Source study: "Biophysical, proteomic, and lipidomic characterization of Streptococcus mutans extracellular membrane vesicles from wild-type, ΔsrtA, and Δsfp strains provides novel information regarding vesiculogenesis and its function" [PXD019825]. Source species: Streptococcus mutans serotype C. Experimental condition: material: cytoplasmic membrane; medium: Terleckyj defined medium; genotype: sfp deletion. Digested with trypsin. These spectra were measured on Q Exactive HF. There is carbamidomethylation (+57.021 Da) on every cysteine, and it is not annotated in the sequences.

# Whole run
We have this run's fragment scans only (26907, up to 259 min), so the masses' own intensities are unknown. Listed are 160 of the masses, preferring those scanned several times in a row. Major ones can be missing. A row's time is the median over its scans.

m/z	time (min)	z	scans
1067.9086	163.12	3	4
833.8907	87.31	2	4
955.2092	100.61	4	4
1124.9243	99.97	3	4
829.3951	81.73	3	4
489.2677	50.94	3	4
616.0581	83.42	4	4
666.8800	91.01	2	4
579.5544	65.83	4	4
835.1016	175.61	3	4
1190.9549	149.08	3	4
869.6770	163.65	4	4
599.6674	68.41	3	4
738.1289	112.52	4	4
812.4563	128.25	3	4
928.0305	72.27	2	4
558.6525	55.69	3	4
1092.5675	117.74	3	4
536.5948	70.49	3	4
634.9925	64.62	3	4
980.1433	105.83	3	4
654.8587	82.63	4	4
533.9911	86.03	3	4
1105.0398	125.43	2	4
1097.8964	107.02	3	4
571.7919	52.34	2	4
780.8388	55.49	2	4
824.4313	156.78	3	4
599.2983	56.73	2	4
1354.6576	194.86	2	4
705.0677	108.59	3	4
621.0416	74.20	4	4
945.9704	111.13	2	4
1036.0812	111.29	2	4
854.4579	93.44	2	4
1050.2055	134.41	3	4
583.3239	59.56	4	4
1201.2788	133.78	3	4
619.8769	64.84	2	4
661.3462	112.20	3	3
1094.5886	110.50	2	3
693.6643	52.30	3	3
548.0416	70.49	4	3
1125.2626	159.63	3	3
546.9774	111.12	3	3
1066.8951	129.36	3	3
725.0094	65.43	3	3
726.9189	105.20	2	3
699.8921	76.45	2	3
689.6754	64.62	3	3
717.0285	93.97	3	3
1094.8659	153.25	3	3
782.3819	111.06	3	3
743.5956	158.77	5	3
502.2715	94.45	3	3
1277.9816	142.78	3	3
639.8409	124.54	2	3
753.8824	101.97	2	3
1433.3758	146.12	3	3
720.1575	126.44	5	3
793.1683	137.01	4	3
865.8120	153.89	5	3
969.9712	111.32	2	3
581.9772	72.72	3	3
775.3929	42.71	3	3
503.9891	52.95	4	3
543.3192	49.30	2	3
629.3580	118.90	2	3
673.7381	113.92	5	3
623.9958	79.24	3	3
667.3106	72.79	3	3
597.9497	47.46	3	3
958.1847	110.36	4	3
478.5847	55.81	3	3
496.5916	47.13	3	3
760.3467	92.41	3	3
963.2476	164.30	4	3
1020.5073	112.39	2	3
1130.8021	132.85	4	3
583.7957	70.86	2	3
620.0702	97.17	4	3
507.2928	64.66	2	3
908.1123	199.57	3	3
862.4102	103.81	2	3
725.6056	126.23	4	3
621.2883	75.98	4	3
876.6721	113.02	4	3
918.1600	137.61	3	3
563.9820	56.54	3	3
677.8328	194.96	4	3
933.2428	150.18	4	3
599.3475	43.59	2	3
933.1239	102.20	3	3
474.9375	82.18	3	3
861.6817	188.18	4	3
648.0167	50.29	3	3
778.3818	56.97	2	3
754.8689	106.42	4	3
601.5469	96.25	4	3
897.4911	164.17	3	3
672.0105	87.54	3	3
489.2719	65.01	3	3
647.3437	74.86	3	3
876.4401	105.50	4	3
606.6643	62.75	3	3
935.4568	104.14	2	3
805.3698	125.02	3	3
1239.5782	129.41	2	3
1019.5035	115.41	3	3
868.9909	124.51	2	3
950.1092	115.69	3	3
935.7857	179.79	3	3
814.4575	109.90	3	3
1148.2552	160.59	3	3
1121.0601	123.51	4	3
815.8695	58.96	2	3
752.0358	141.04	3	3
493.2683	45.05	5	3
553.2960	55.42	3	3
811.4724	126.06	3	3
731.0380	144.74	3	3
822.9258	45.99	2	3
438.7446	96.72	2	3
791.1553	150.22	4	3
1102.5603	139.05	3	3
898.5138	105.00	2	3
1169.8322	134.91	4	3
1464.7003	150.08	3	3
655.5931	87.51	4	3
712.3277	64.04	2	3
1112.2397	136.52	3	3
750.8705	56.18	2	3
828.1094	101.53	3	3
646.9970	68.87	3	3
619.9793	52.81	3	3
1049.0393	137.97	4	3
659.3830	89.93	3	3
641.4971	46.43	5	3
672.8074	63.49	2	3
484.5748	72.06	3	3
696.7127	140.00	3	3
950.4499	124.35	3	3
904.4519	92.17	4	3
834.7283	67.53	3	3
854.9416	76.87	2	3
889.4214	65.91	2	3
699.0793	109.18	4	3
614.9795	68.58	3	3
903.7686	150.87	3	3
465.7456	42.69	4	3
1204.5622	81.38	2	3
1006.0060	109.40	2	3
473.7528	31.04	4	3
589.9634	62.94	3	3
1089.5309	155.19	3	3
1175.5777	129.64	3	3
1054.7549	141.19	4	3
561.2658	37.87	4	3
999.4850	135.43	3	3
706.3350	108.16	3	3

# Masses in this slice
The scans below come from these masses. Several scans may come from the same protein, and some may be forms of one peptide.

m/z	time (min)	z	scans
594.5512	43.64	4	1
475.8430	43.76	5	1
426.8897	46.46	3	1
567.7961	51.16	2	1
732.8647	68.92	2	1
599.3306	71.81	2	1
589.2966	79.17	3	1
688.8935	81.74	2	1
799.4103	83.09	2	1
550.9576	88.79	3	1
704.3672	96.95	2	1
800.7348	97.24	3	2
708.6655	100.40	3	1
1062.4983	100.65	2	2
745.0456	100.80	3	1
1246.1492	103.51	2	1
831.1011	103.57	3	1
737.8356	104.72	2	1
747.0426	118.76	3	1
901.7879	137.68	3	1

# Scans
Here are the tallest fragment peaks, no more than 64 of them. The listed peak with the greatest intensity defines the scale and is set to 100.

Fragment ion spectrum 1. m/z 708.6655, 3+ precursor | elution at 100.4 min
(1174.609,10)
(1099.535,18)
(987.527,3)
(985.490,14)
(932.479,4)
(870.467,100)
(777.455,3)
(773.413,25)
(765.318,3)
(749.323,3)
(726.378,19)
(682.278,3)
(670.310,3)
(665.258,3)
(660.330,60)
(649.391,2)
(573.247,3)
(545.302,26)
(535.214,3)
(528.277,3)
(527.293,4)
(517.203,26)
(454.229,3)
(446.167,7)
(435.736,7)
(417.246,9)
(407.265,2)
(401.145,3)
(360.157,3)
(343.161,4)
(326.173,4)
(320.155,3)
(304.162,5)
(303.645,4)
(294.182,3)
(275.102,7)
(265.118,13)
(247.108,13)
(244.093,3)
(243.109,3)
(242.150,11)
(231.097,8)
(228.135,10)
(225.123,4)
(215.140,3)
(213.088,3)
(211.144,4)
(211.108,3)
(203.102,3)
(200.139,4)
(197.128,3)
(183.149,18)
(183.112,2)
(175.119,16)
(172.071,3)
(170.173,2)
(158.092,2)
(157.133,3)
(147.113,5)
Top candidate: EYGNAFTELNDPIDQLER, 0.99
From: Lysine--tRNA ligase (lysS, Q8DUW8)
Annotated peaks: 175.119: y1; 304.162: y2; 417.246: y3; 545.302: y4; 660.330: y5; 773.413: y6; 870.467: y7; 435.736: y7^2+; 985.490: y8; 1099.535: y9; 535.214: b5; 682.278: b6; 158.092: y1-17; 527.293: y4-18; 528.277: y4-17; 275.102: b2-18; 446.167: b4-18; 517.203: b5-18; 665.258: b6-17; 765.318: b7-18; 265.118: a2; 172.071: int(GN); 183.149: int(PI-28); 200.139: int(LN-28); 203.102: int(TE-28); 211.144: int(PI); 213.088: int(DP); 228.135: int(LN); 231.097: int(TE); 242.150: int(QL); 243.109: int(GNA); 244.093: int(DQ); 326.173: int(DPI); 343.161: int(LND); 454.229: int(PIDQ)

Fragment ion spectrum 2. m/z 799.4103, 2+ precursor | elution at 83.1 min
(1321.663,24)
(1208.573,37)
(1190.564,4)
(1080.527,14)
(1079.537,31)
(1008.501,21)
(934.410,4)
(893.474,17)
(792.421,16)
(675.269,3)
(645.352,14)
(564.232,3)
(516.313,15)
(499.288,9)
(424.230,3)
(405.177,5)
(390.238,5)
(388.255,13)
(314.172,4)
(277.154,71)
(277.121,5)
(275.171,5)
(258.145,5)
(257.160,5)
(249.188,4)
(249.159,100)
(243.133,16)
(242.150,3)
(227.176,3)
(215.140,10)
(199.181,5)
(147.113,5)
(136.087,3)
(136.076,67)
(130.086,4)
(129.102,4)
Top candidate: YLIEADTFEQLQK, 0.99
From: VTC domain-containing protein (SMU_1945, Q8DS84)
Annotated peaks: 147.113: y1; 275.171: y2; 388.255: y3; 516.313: y4; 645.352: y5; 792.421: y6; 893.474: y7; 1008.501: y8; 1079.537: y9; 1208.573: y10; 1321.663: y11; 277.154: b2; 390.238: b3; 129.102: y1-18; 130.086: y1-17; 257.160: y2-18; 258.145: y2-17; 499.288: y4-17; 1190.564: y10-18; 249.159: a2; 199.181: int(LI-28); 215.140: int(IE-28); 227.176: int(LI); 242.150: int(QL); 243.133: int(IE); 314.172: int(IEA); 405.177: int(FEQ); 136.076: imm(Y)

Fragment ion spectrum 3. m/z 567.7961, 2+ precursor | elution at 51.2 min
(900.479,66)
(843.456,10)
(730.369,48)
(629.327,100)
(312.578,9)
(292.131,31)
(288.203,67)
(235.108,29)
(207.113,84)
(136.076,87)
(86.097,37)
Top candidate: AYGLTPEDIR, 0.90
From: VTC domain-containing protein (SMU_1945, Q8DS84)
Annotated peaks: 288.203: y2; 629.327: y5; 730.369: y6; 843.456: y7; 900.479: y8; 235.108: b2; 292.131: b3; 207.113: a2; 86.097: imm(L/I); 136.076: imm(Y)

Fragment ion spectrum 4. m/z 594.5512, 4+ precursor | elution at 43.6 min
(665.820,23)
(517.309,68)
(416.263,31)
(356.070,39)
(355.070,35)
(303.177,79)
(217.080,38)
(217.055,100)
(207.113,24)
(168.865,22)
Top candidate: YADKTKEELHDINETATIAGR, 0.60
From: Lysine--tRNA ligase (lysS, Q8DUW8), if the peptide is right
Annotated peaks: 303.177: y3; 416.263: y4; 517.309: y5; 665.820: b11^2+; 207.113: a2

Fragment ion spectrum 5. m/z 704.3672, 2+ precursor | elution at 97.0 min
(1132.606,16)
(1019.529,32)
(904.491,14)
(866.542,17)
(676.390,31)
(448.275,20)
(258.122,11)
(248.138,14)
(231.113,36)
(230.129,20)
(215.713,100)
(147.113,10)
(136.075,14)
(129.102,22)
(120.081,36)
Top candidate: QFLDDIVETSLK, 0.90
From: Phosphate import ATP-binding protein PstB 2 (pstB2, Q8DU23)
Annotated peaks: 147.113: y1; 448.275: y4; 676.390: y6; 904.491: y8; 1019.529: y9; 1132.606: y10; 129.102: y1-18; 258.122: b2-18; 248.138: a2; 120.081: imm(F)

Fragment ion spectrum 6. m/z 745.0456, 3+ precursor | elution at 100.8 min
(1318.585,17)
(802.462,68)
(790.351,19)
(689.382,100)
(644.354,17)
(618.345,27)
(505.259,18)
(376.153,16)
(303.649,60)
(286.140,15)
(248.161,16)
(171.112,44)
Top candidate: AVLDTLM(ox)EQDADILAIQETK, 0.90
From: Exodeoxyribonuclease (smnA, Q9AIV4)
Annotated peaks: 248.161: y2; 505.259: y4; 618.345: y5; 689.382: y6; 802.462: y7; 171.112: b2; 1318.585: b12

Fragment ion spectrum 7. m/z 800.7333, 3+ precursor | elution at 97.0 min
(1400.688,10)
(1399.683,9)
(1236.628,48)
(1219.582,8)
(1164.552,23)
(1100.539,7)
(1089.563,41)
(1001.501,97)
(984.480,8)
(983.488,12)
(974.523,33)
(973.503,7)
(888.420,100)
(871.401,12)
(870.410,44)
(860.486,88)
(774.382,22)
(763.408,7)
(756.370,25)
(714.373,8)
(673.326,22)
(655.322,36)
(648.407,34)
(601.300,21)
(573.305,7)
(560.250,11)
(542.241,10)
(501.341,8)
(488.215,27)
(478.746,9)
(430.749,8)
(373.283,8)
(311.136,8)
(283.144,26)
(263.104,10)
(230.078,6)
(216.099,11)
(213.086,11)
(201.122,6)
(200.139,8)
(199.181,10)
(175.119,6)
Top candidate: FTHSSITNIYFDNPDFQLIK, 0.99
From: VTC domain-containing protein (SMU_1945, Q8DS84)
Annotated peaks: 373.283: y3; 501.341: y4; 648.407: y5; 860.486: y7; 430.749: y7^2+; 974.523: y8; 1089.563: y9; 1236.628: y10; 1399.683: y11; 560.250: b5; 673.326: b6; 774.382: b7; 888.420: b8; 1001.501: b9; 1164.552: b10; 1219.582: y10-17; 542.241: b5-18; 655.322: b6-18; 756.370: b7-18; 870.410: b8-18; 871.401: b8-17; 983.488: b9-18; 984.480: b9-17; 973.503: a9; 201.122: int(SI); 213.086: int(PD); 216.099: int(TN); 230.078: int(DN); 263.104: int(FD); 283.144: int(YF-28); 311.136: int(YF); 488.215: int(PDFQ); 601.300: int(PDFQL); 1400.688: y11 M+1

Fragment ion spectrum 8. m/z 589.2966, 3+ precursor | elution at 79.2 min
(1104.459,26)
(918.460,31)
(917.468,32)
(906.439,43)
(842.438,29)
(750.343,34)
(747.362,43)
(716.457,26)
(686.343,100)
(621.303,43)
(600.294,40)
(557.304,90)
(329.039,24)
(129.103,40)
Top candidate: KADIGDFLGVEGEIM(ox)R, 0.90
From: Lysine--tRNA ligase (lysS, Q8DUW8)
Annotated peaks: 621.303: y5; 750.343: y6; 906.439: y8; 600.294: b6; 747.362: b7; 917.468: b9; 557.304: y5-64; 686.343: y6-64; 842.438: b8-18

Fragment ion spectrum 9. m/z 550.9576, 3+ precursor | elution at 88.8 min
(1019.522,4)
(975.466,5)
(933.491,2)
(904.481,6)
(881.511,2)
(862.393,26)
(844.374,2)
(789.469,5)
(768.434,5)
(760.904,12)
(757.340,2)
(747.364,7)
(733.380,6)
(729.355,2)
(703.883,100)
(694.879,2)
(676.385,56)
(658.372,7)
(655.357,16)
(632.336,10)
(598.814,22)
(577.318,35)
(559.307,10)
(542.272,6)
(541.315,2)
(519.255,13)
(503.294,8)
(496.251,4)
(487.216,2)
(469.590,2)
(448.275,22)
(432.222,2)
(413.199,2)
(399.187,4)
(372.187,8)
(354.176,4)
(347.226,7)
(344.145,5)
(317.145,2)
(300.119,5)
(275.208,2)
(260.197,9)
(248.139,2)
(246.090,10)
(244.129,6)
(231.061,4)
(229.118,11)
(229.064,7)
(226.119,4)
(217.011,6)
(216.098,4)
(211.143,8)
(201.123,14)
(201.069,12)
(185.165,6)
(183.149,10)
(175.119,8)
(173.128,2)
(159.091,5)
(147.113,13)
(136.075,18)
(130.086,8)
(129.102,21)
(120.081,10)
Compared with scan 5, this peptide measures about 243.13 Da heavier. The peaks in common include scan 5's y1, y4, y6 and y9.
Top candidate: DKQFLDDIVETSLK, 0.99
From: Phosphate import ATP-binding protein PstB 2 (pstB2, Q8DU23)
Annotated peaks: 147.113: y1; 260.197: y2; 347.226: y3; 448.275: y4; 577.318: y5; 676.385: y6; 789.469: y7; 1019.522: y9; 244.129: b2; 372.187: b3; 519.255: b4; 632.336: b5; 747.364: b6; 862.393: b7; 975.466: b8; 129.102: y1-18; 130.086: y1-17; 559.307: y5-18; 658.372: y6-18; 226.119: b2-18; 354.176: b3-18; 729.355: b6-18; 844.374: b7-18; 173.128: int(SL-28); 201.123: int(SL); 229.118: int(LD); 231.061: int(DD); 344.145: int(LDD); 120.081: imm(F)

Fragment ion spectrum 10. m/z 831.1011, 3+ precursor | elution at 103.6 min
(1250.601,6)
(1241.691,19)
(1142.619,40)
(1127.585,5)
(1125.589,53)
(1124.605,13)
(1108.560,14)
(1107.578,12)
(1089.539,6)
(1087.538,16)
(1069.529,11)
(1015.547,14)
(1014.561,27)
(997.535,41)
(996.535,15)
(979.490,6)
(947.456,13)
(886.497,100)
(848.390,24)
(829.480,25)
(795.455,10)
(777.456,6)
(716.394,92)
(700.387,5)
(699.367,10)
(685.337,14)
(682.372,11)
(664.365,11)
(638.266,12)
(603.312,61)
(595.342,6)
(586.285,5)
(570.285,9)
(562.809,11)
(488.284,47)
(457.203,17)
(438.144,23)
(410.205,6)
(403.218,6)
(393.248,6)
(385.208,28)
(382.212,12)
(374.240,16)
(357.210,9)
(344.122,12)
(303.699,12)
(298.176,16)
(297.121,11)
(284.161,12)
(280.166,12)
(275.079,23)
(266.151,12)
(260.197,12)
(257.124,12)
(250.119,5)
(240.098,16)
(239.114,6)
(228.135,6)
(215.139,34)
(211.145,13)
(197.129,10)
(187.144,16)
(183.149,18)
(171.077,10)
Top candidate: LTSTPLSLCNYVQQGIIDNNIK, 0.99
From: VTC domain-containing protein (SMU_1945, Q8DS84)
Annotated peaks: 260.197: y2; 374.240: y3; 488.284: y4; 603.312: y5; 716.394: y6; 829.480: y7; 886.497: y8; 1014.561: y9; 1142.619: y10; 1241.691: y11; 215.139: b2; 403.218: b4; 700.387: b7; 1087.538: b10; 1250.601: b11; 357.210: y3-17; 586.285: y5-17; 699.367: y6-17; 996.535: y9-18; 997.535: y9-17; 1124.605: y10-18; 1125.589: y10-17; 562.809: y10-18^2+; 197.129: b2-18; 284.161: b3-18; 385.208: b4-18; 595.342: b6-18; 682.372: b7-18; 795.455: b8-18; 1069.529: b10-18; 187.144: a2; 183.149: int(PL-28); 211.145: int(PL); 228.135: int(VQ); 257.124: int(QQ); 275.079: int(CN); 280.166: int(PLS-18); 298.176: int(PLS); 344.122: int(DNN); 438.144: int(CNY); 457.203: int(IDNN); 685.337: int(PLSLCN)

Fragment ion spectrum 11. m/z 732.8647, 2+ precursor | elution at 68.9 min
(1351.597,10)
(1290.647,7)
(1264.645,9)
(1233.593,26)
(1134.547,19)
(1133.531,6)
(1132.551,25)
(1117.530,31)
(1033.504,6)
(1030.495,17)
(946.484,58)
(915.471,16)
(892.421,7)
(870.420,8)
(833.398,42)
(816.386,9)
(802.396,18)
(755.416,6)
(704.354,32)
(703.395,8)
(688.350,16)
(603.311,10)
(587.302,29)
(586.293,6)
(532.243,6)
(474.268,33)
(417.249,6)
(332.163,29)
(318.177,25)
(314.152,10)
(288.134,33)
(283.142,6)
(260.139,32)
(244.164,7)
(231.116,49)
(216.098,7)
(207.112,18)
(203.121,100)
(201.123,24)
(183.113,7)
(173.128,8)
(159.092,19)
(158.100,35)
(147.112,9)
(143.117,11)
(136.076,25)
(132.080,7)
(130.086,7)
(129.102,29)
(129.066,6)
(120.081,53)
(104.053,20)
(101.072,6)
Top candidate: ISFSDLNTPDEVK, 0.99
From: cysteine desulfurase (IGS65_002990, A0AAX1K4N9)
Annotated peaks: 147.112: y1; 587.302: y5; 688.350: y6; 802.396: y7; 915.471: y8; 1030.495: y9; 1117.530: y10; 201.123: b2; 129.102: y1-18; 130.086: y1-17; 183.113: b2-18; 532.243: b5-18; 173.128: a2; 120.081: imm(F)
Another precursor seems to contribute: MVTWLETEGVGNK [z=2] - 231.116: b2; 318.177: y3; 332.163: b3; 474.268: y5; 603.311: y6; 704.354: y7; 833.398: y8; 946.484: y9; 1132.551: y10

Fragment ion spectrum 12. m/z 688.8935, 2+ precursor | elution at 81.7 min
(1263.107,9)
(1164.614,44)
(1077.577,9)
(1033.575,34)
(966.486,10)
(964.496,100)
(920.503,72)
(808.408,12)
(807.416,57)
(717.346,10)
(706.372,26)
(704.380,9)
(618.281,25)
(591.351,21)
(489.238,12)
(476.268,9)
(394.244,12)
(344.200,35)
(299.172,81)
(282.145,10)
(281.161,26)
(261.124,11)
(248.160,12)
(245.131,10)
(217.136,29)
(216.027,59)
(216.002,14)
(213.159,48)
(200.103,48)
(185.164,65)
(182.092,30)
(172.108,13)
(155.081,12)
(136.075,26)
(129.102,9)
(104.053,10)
Top candidate: LVMLLTDTTTIR, 0.99
From: Lysine--tRNA ligase (lysS, Q8DUW8)
Annotated peaks: 591.351: y5; 706.372: y6; 807.416: y7; 920.503: y8; 1033.575: y9; 1164.614: y10; 213.159: b2; 344.200: b3; 185.164: a2; 217.136: int(ML-28); 245.131: int(ML); 104.053: imm(M)
Another precursor seems to contribute: QAVIPYLDEVTK [z=2] - 200.103: b2; 248.160: y2; 299.172: b3; 476.268: y4; 704.380: y6; 964.496: y8; 1077.577: y9

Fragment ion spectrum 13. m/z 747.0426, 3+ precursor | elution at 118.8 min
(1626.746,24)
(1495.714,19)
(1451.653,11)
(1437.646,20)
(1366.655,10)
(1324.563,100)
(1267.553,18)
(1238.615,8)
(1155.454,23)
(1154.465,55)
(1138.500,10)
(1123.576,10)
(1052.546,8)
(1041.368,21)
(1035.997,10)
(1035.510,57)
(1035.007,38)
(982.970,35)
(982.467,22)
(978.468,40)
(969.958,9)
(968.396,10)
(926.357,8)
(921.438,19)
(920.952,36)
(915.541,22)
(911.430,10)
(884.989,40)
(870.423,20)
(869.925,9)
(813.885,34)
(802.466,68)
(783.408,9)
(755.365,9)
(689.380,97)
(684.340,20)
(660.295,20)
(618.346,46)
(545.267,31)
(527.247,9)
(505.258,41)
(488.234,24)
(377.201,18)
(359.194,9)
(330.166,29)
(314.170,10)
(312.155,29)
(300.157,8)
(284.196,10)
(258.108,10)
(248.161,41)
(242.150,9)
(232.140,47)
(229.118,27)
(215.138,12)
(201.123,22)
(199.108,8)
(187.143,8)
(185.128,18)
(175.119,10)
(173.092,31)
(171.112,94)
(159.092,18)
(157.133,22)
Relative to scan 6, the neutral mass is about 5.99 Da heavier. Shared peaks include scan 6's b2, y2, y4, y5, y6 and y7. Shifted by that mass: that scan's b12 to 1324.563.
Top candidate: AVLDTLMEQDADILAIQETK with a sodium ion in place of a proton (+21.982 Da) (unlocalised), 0.90
From: Exodeoxyribonuclease (smnA, Q9AIV4)
Annotated peaks: 248.161: y2; 377.201: y3; 505.258: y4; 618.346: y5; 689.380: y6; 802.466: y7; 915.541: y8; 1052.546: y9; 1123.576: y10; 1238.615: y11; 1495.714: y13; 1626.746: y14; 813.885: y14^2+; 870.423: y15^2+; 920.952: y16^2+; 978.468: y17^2+; 1035.007: y18^2+; 171.112: b2; 284.196: b3; 1324.563: b12; 1437.646: b13; 359.194: y3-18; 488.234: y4-17; 969.958: y17-17^2+; 157.133: int(LA-28); 185.128: int(LA); 187.143: int(TL-28); 201.123: int(LD-28); 215.138: int(TL); 229.118: int(LD); 242.150: int(IQ); 258.108: int(EQ); 312.155: int(LDT-18); 330.166: int(LDT); 1035.510: y18^2+ M+1

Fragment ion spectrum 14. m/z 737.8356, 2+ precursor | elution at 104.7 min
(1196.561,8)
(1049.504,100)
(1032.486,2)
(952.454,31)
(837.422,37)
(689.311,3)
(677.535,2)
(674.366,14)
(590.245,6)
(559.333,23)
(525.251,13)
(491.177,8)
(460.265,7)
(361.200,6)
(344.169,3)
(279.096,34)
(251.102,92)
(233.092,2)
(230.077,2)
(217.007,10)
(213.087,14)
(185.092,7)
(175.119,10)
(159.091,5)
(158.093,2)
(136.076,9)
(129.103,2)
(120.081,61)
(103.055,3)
Top candidate: DYFPDYDVVWR, 0.99
From: Exodeoxyribonuclease (smnA, Q9AIV4)
Annotated peaks: 175.119: y1; 361.200: y2; 460.265: y3; 559.333: y4; 674.366: y5; 837.422: y6; 952.454: y7; 1049.504: y8; 525.251: y8^2+; 1196.561: y9; 279.096: b2; 158.093: y1-17; 344.169: y2-17; 1032.486: y8-17; 251.102: a2; 185.092: int(PD-28); 213.087: int(PD); 491.177: int(PDYD); 590.245: int(PDYDV); 689.311: int(PDYDVV); 120.081: imm(F); 136.076: imm(Y); 159.091: imm(W)

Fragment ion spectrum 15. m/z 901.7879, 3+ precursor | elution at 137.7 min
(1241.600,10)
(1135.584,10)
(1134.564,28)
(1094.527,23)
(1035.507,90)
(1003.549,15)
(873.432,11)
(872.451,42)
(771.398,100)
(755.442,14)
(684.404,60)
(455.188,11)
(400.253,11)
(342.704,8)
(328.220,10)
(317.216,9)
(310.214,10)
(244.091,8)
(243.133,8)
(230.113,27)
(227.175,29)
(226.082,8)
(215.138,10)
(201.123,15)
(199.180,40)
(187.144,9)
Top candidate: IITLEFDDFFVTQVYTPNAGDGLK, 0.90
From: Exodeoxyribonuclease (smnA, Q9AIV4)
Annotated peaks: 317.216: y3; 771.398: y8; 872.451: y9; 1035.507: y10; 1134.564: y11; 227.175: b2; 328.220: b3; 1094.527: b9; 1241.600: b10; 310.214: b3-18; 199.180: a2; 187.144: int(IT-28); 201.123: int(VT); 215.138: int(IT); 230.113: int(TQ); 243.133: int(LE); 244.091: int(AGD); 455.188: int(PNAGD)

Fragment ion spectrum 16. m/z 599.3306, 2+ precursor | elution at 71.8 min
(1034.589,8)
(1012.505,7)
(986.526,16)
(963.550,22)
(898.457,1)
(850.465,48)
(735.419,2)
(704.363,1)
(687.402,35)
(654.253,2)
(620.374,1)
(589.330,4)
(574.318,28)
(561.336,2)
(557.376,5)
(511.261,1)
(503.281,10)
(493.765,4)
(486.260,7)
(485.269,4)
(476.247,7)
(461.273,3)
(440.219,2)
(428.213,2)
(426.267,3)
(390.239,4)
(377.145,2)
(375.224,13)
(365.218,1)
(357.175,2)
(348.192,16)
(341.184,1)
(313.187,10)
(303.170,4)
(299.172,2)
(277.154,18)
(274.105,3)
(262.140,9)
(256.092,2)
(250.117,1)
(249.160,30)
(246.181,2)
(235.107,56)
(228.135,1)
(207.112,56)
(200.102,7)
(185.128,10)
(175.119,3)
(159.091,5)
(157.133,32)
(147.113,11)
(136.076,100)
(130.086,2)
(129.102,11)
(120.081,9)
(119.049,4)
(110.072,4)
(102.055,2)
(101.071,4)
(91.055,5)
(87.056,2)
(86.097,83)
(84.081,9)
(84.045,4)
Top candidate: YAIYLAQLDK, 0.99
From: Exodeoxyribonuclease (smnA, Q9AIV4)
Annotated peaks: 147.113: y1; 262.140: y2; 375.224: y3; 503.281: y4; 574.318: y5; 687.402: y6; 850.465: y7; 963.550: y8; 1034.589: y9; 235.107: b2; 348.192: b3; 129.102: y1-18; 130.086: y1-17; 485.269: y4-18; 486.260: y4-17; 207.112: a2; 157.133: int(AI-28); 185.128: int(AI); 200.102: int(AQ); 249.160: int(IY-28); 277.154: int(IY); 313.187: int(LAQ); 357.175: int(QLD); 390.239: int(IYL); 426.267: int(LAQL); 428.213: int(AQLD); 461.273: int(AIYL); 476.247: int(YLAQ); 84.045: imm(Q-17); 84.081: imm(K-17); 86.097: imm(L/I); 101.071: imm(Q); 136.076: imm(Y)

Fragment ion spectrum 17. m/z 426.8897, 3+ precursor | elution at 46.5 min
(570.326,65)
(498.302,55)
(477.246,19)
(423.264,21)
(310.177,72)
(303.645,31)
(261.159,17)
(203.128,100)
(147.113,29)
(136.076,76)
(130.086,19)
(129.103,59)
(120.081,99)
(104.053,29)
Top candidate: KGYAGTMFLYK, 0.99
From: Exodeoxyribonuclease (smnA, Q9AIV4)
Annotated peaks: 147.113: y1; 310.177: y2; 423.264: y3; 570.326: y4; 477.246: b5; 129.103: y1-18; 130.086: y1-17; 261.159: int(FL); 104.053: imm(M); 120.081: imm(F); 136.076: imm(Y)

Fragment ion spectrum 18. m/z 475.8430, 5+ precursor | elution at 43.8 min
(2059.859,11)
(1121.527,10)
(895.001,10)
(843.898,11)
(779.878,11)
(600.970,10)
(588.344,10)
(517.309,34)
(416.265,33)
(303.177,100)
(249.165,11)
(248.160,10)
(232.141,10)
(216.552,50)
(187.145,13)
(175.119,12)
Top candidate: YADKTKEELHDINETATIAGR, 0.90
From: Lysine--tRNA ligase (lysS, Q8DUW8)
Annotated peaks: 175.119: y1; 232.141: y2; 303.177: y3; 416.265: y4; 517.309: y5; 588.344: y6; 843.898: b14^2+

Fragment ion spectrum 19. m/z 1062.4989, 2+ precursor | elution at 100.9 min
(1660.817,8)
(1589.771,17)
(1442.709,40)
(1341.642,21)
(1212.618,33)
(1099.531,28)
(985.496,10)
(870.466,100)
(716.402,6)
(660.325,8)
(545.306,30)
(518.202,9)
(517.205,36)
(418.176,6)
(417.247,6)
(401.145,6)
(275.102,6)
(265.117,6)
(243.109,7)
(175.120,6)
The same neutral mass as scan 1, at another charge. The peaks in common include scan 1's y1, y3, y4, y5, y7, y8 and y9.
Top candidate: EYGNAFTELNDPIDQLER, 0.99
From: Lysine--tRNA ligase (lysS, Q8DUW8)
Annotated peaks: 175.120: y1; 417.247: y3; 545.306: y4; 660.325: y5; 870.466: y7; 985.496: y8; 1099.531: y9; 1212.618: y10; 1341.642: y11; 1442.709: y12; 1589.771: y13; 1660.817: y14; 275.102: b2-18; 517.205: b5-18; 265.117: a2; 243.109: int(GNA)

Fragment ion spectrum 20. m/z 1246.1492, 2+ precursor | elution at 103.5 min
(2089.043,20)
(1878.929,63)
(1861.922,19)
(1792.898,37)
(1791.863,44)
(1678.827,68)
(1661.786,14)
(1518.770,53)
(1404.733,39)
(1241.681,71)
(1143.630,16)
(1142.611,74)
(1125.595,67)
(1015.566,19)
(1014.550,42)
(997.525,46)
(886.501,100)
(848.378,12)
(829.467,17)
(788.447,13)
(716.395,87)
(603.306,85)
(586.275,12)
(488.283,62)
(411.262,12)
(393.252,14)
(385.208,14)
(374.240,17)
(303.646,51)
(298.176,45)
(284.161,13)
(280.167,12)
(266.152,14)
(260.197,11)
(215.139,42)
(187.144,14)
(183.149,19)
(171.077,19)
Same neutral mass as scan 10, in a different charge state and at about the same time. Recurring here: scan 10's y4, y5, y6, y7, y8, y9, y10 and y11.
Top candidate: LTSTPLSLCNYVQQGIIDNNIK, 0.99
From: VTC domain-containing protein (SMU_1945, Q8DS84)
Annotated peaks: 260.197: y2; 374.240: y3; 488.283: y4; 603.306: y5; 716.395: y6; 829.467: y7; 886.501: y8; 1014.550: y9; 1142.611: y10; 1241.681: y11; 1404.733: y12; 1518.770: y13; 1678.827: y14; 1878.929: y16; 2089.043: y18; 215.139: b2; 586.275: y5-17; 997.525: y9-17; 1125.595: y10-17; 1661.786: y14-17; 1861.922: y16-17; 284.161: b3-18; 385.208: b4-18; 187.144: a2; 298.176: int(PLS)

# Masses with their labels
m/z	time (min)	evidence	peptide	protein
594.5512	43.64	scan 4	YADKTKEELHDINETATIAGR (uncertain)	lysS, if the peptide is right
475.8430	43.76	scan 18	YADKTKEELHDINETATIAGR	lysS
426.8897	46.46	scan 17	KGYAGTMFLYK	smnA
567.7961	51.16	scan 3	AYGLTPEDIR	VTC domain-containing protein (Q8DS84)
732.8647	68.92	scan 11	ISFSDLNTPDEVK	cysteine desulfurase (A0AAX1K4N9)
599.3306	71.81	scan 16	YAIYLAQLDK	smnA
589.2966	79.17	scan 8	KADIGDFLGVEGEIM(ox)R	lysS
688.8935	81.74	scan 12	LVMLLTDTTTIR	lysS
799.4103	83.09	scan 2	YLIEADTFEQLQK	VTC domain-containing protein (Q8DS84)
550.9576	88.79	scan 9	DKQFLDDIVETSLK	pstB2
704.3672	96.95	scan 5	QFLDDIVETSLK	pstB2
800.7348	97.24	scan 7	FTHSSITNIYFDNPDFQLIK	VTC domain-containing protein (Q8DS84)
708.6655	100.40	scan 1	EYGNAFTELNDPIDQLER	lysS
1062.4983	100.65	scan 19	EYGNAFTELNDPIDQLER	lysS
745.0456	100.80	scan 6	AVLDTLM(ox)EQDADILAIQETK	smnA
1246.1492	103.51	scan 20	LTSTPLSLCNYVQQGIIDNNIK	VTC domain-containing protein (Q8DS84)
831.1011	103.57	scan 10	LTSTPLSLCNYVQQGIIDNNIK	VTC domain-containing protein (Q8DS84)
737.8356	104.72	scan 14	DYFPDYDVVWR	smnA
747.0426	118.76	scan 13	AVLDTLMEQDADILAIQETK with a sodium ion in place of a proton (+21.982 Da); the site is not settled	smnA
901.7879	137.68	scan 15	IITLEFDDFFVTQVYTPNAGDGLK	smnA

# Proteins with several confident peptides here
- Scans 1, 8, 12, 18 and 19: 4 peptides of Lysine--tRNA ligase (lysS, Q8DUW8). These scans cover residues 48-68, 109-124, 416-433 and 476-487 of its 496 residues. Scan 4 may belong here too.
- Scans 2, 3, 7, 10 and 20: 4 peptides of VTC domain-containing protein (SMU_1945, Q8DS84). These scans cover residues 17-29, 40-59, 107-128 and 238-247 of its 254 residues.
- Scans 5 and 9: 2 peptides of Phosphate import ATP-binding protein PstB 2 (pstB2, Q8DU23). These scans cover residues 132-145 of its 267 residues.
- Scans 6, 13, 14, 15, 16 and 17: 5 peptides of Exodeoxyribonuclease (smnA, Q9AIV4). These scans cover residues 27-46, 62-72, 80-90, 114-137 and 149-158 of its 275 residues.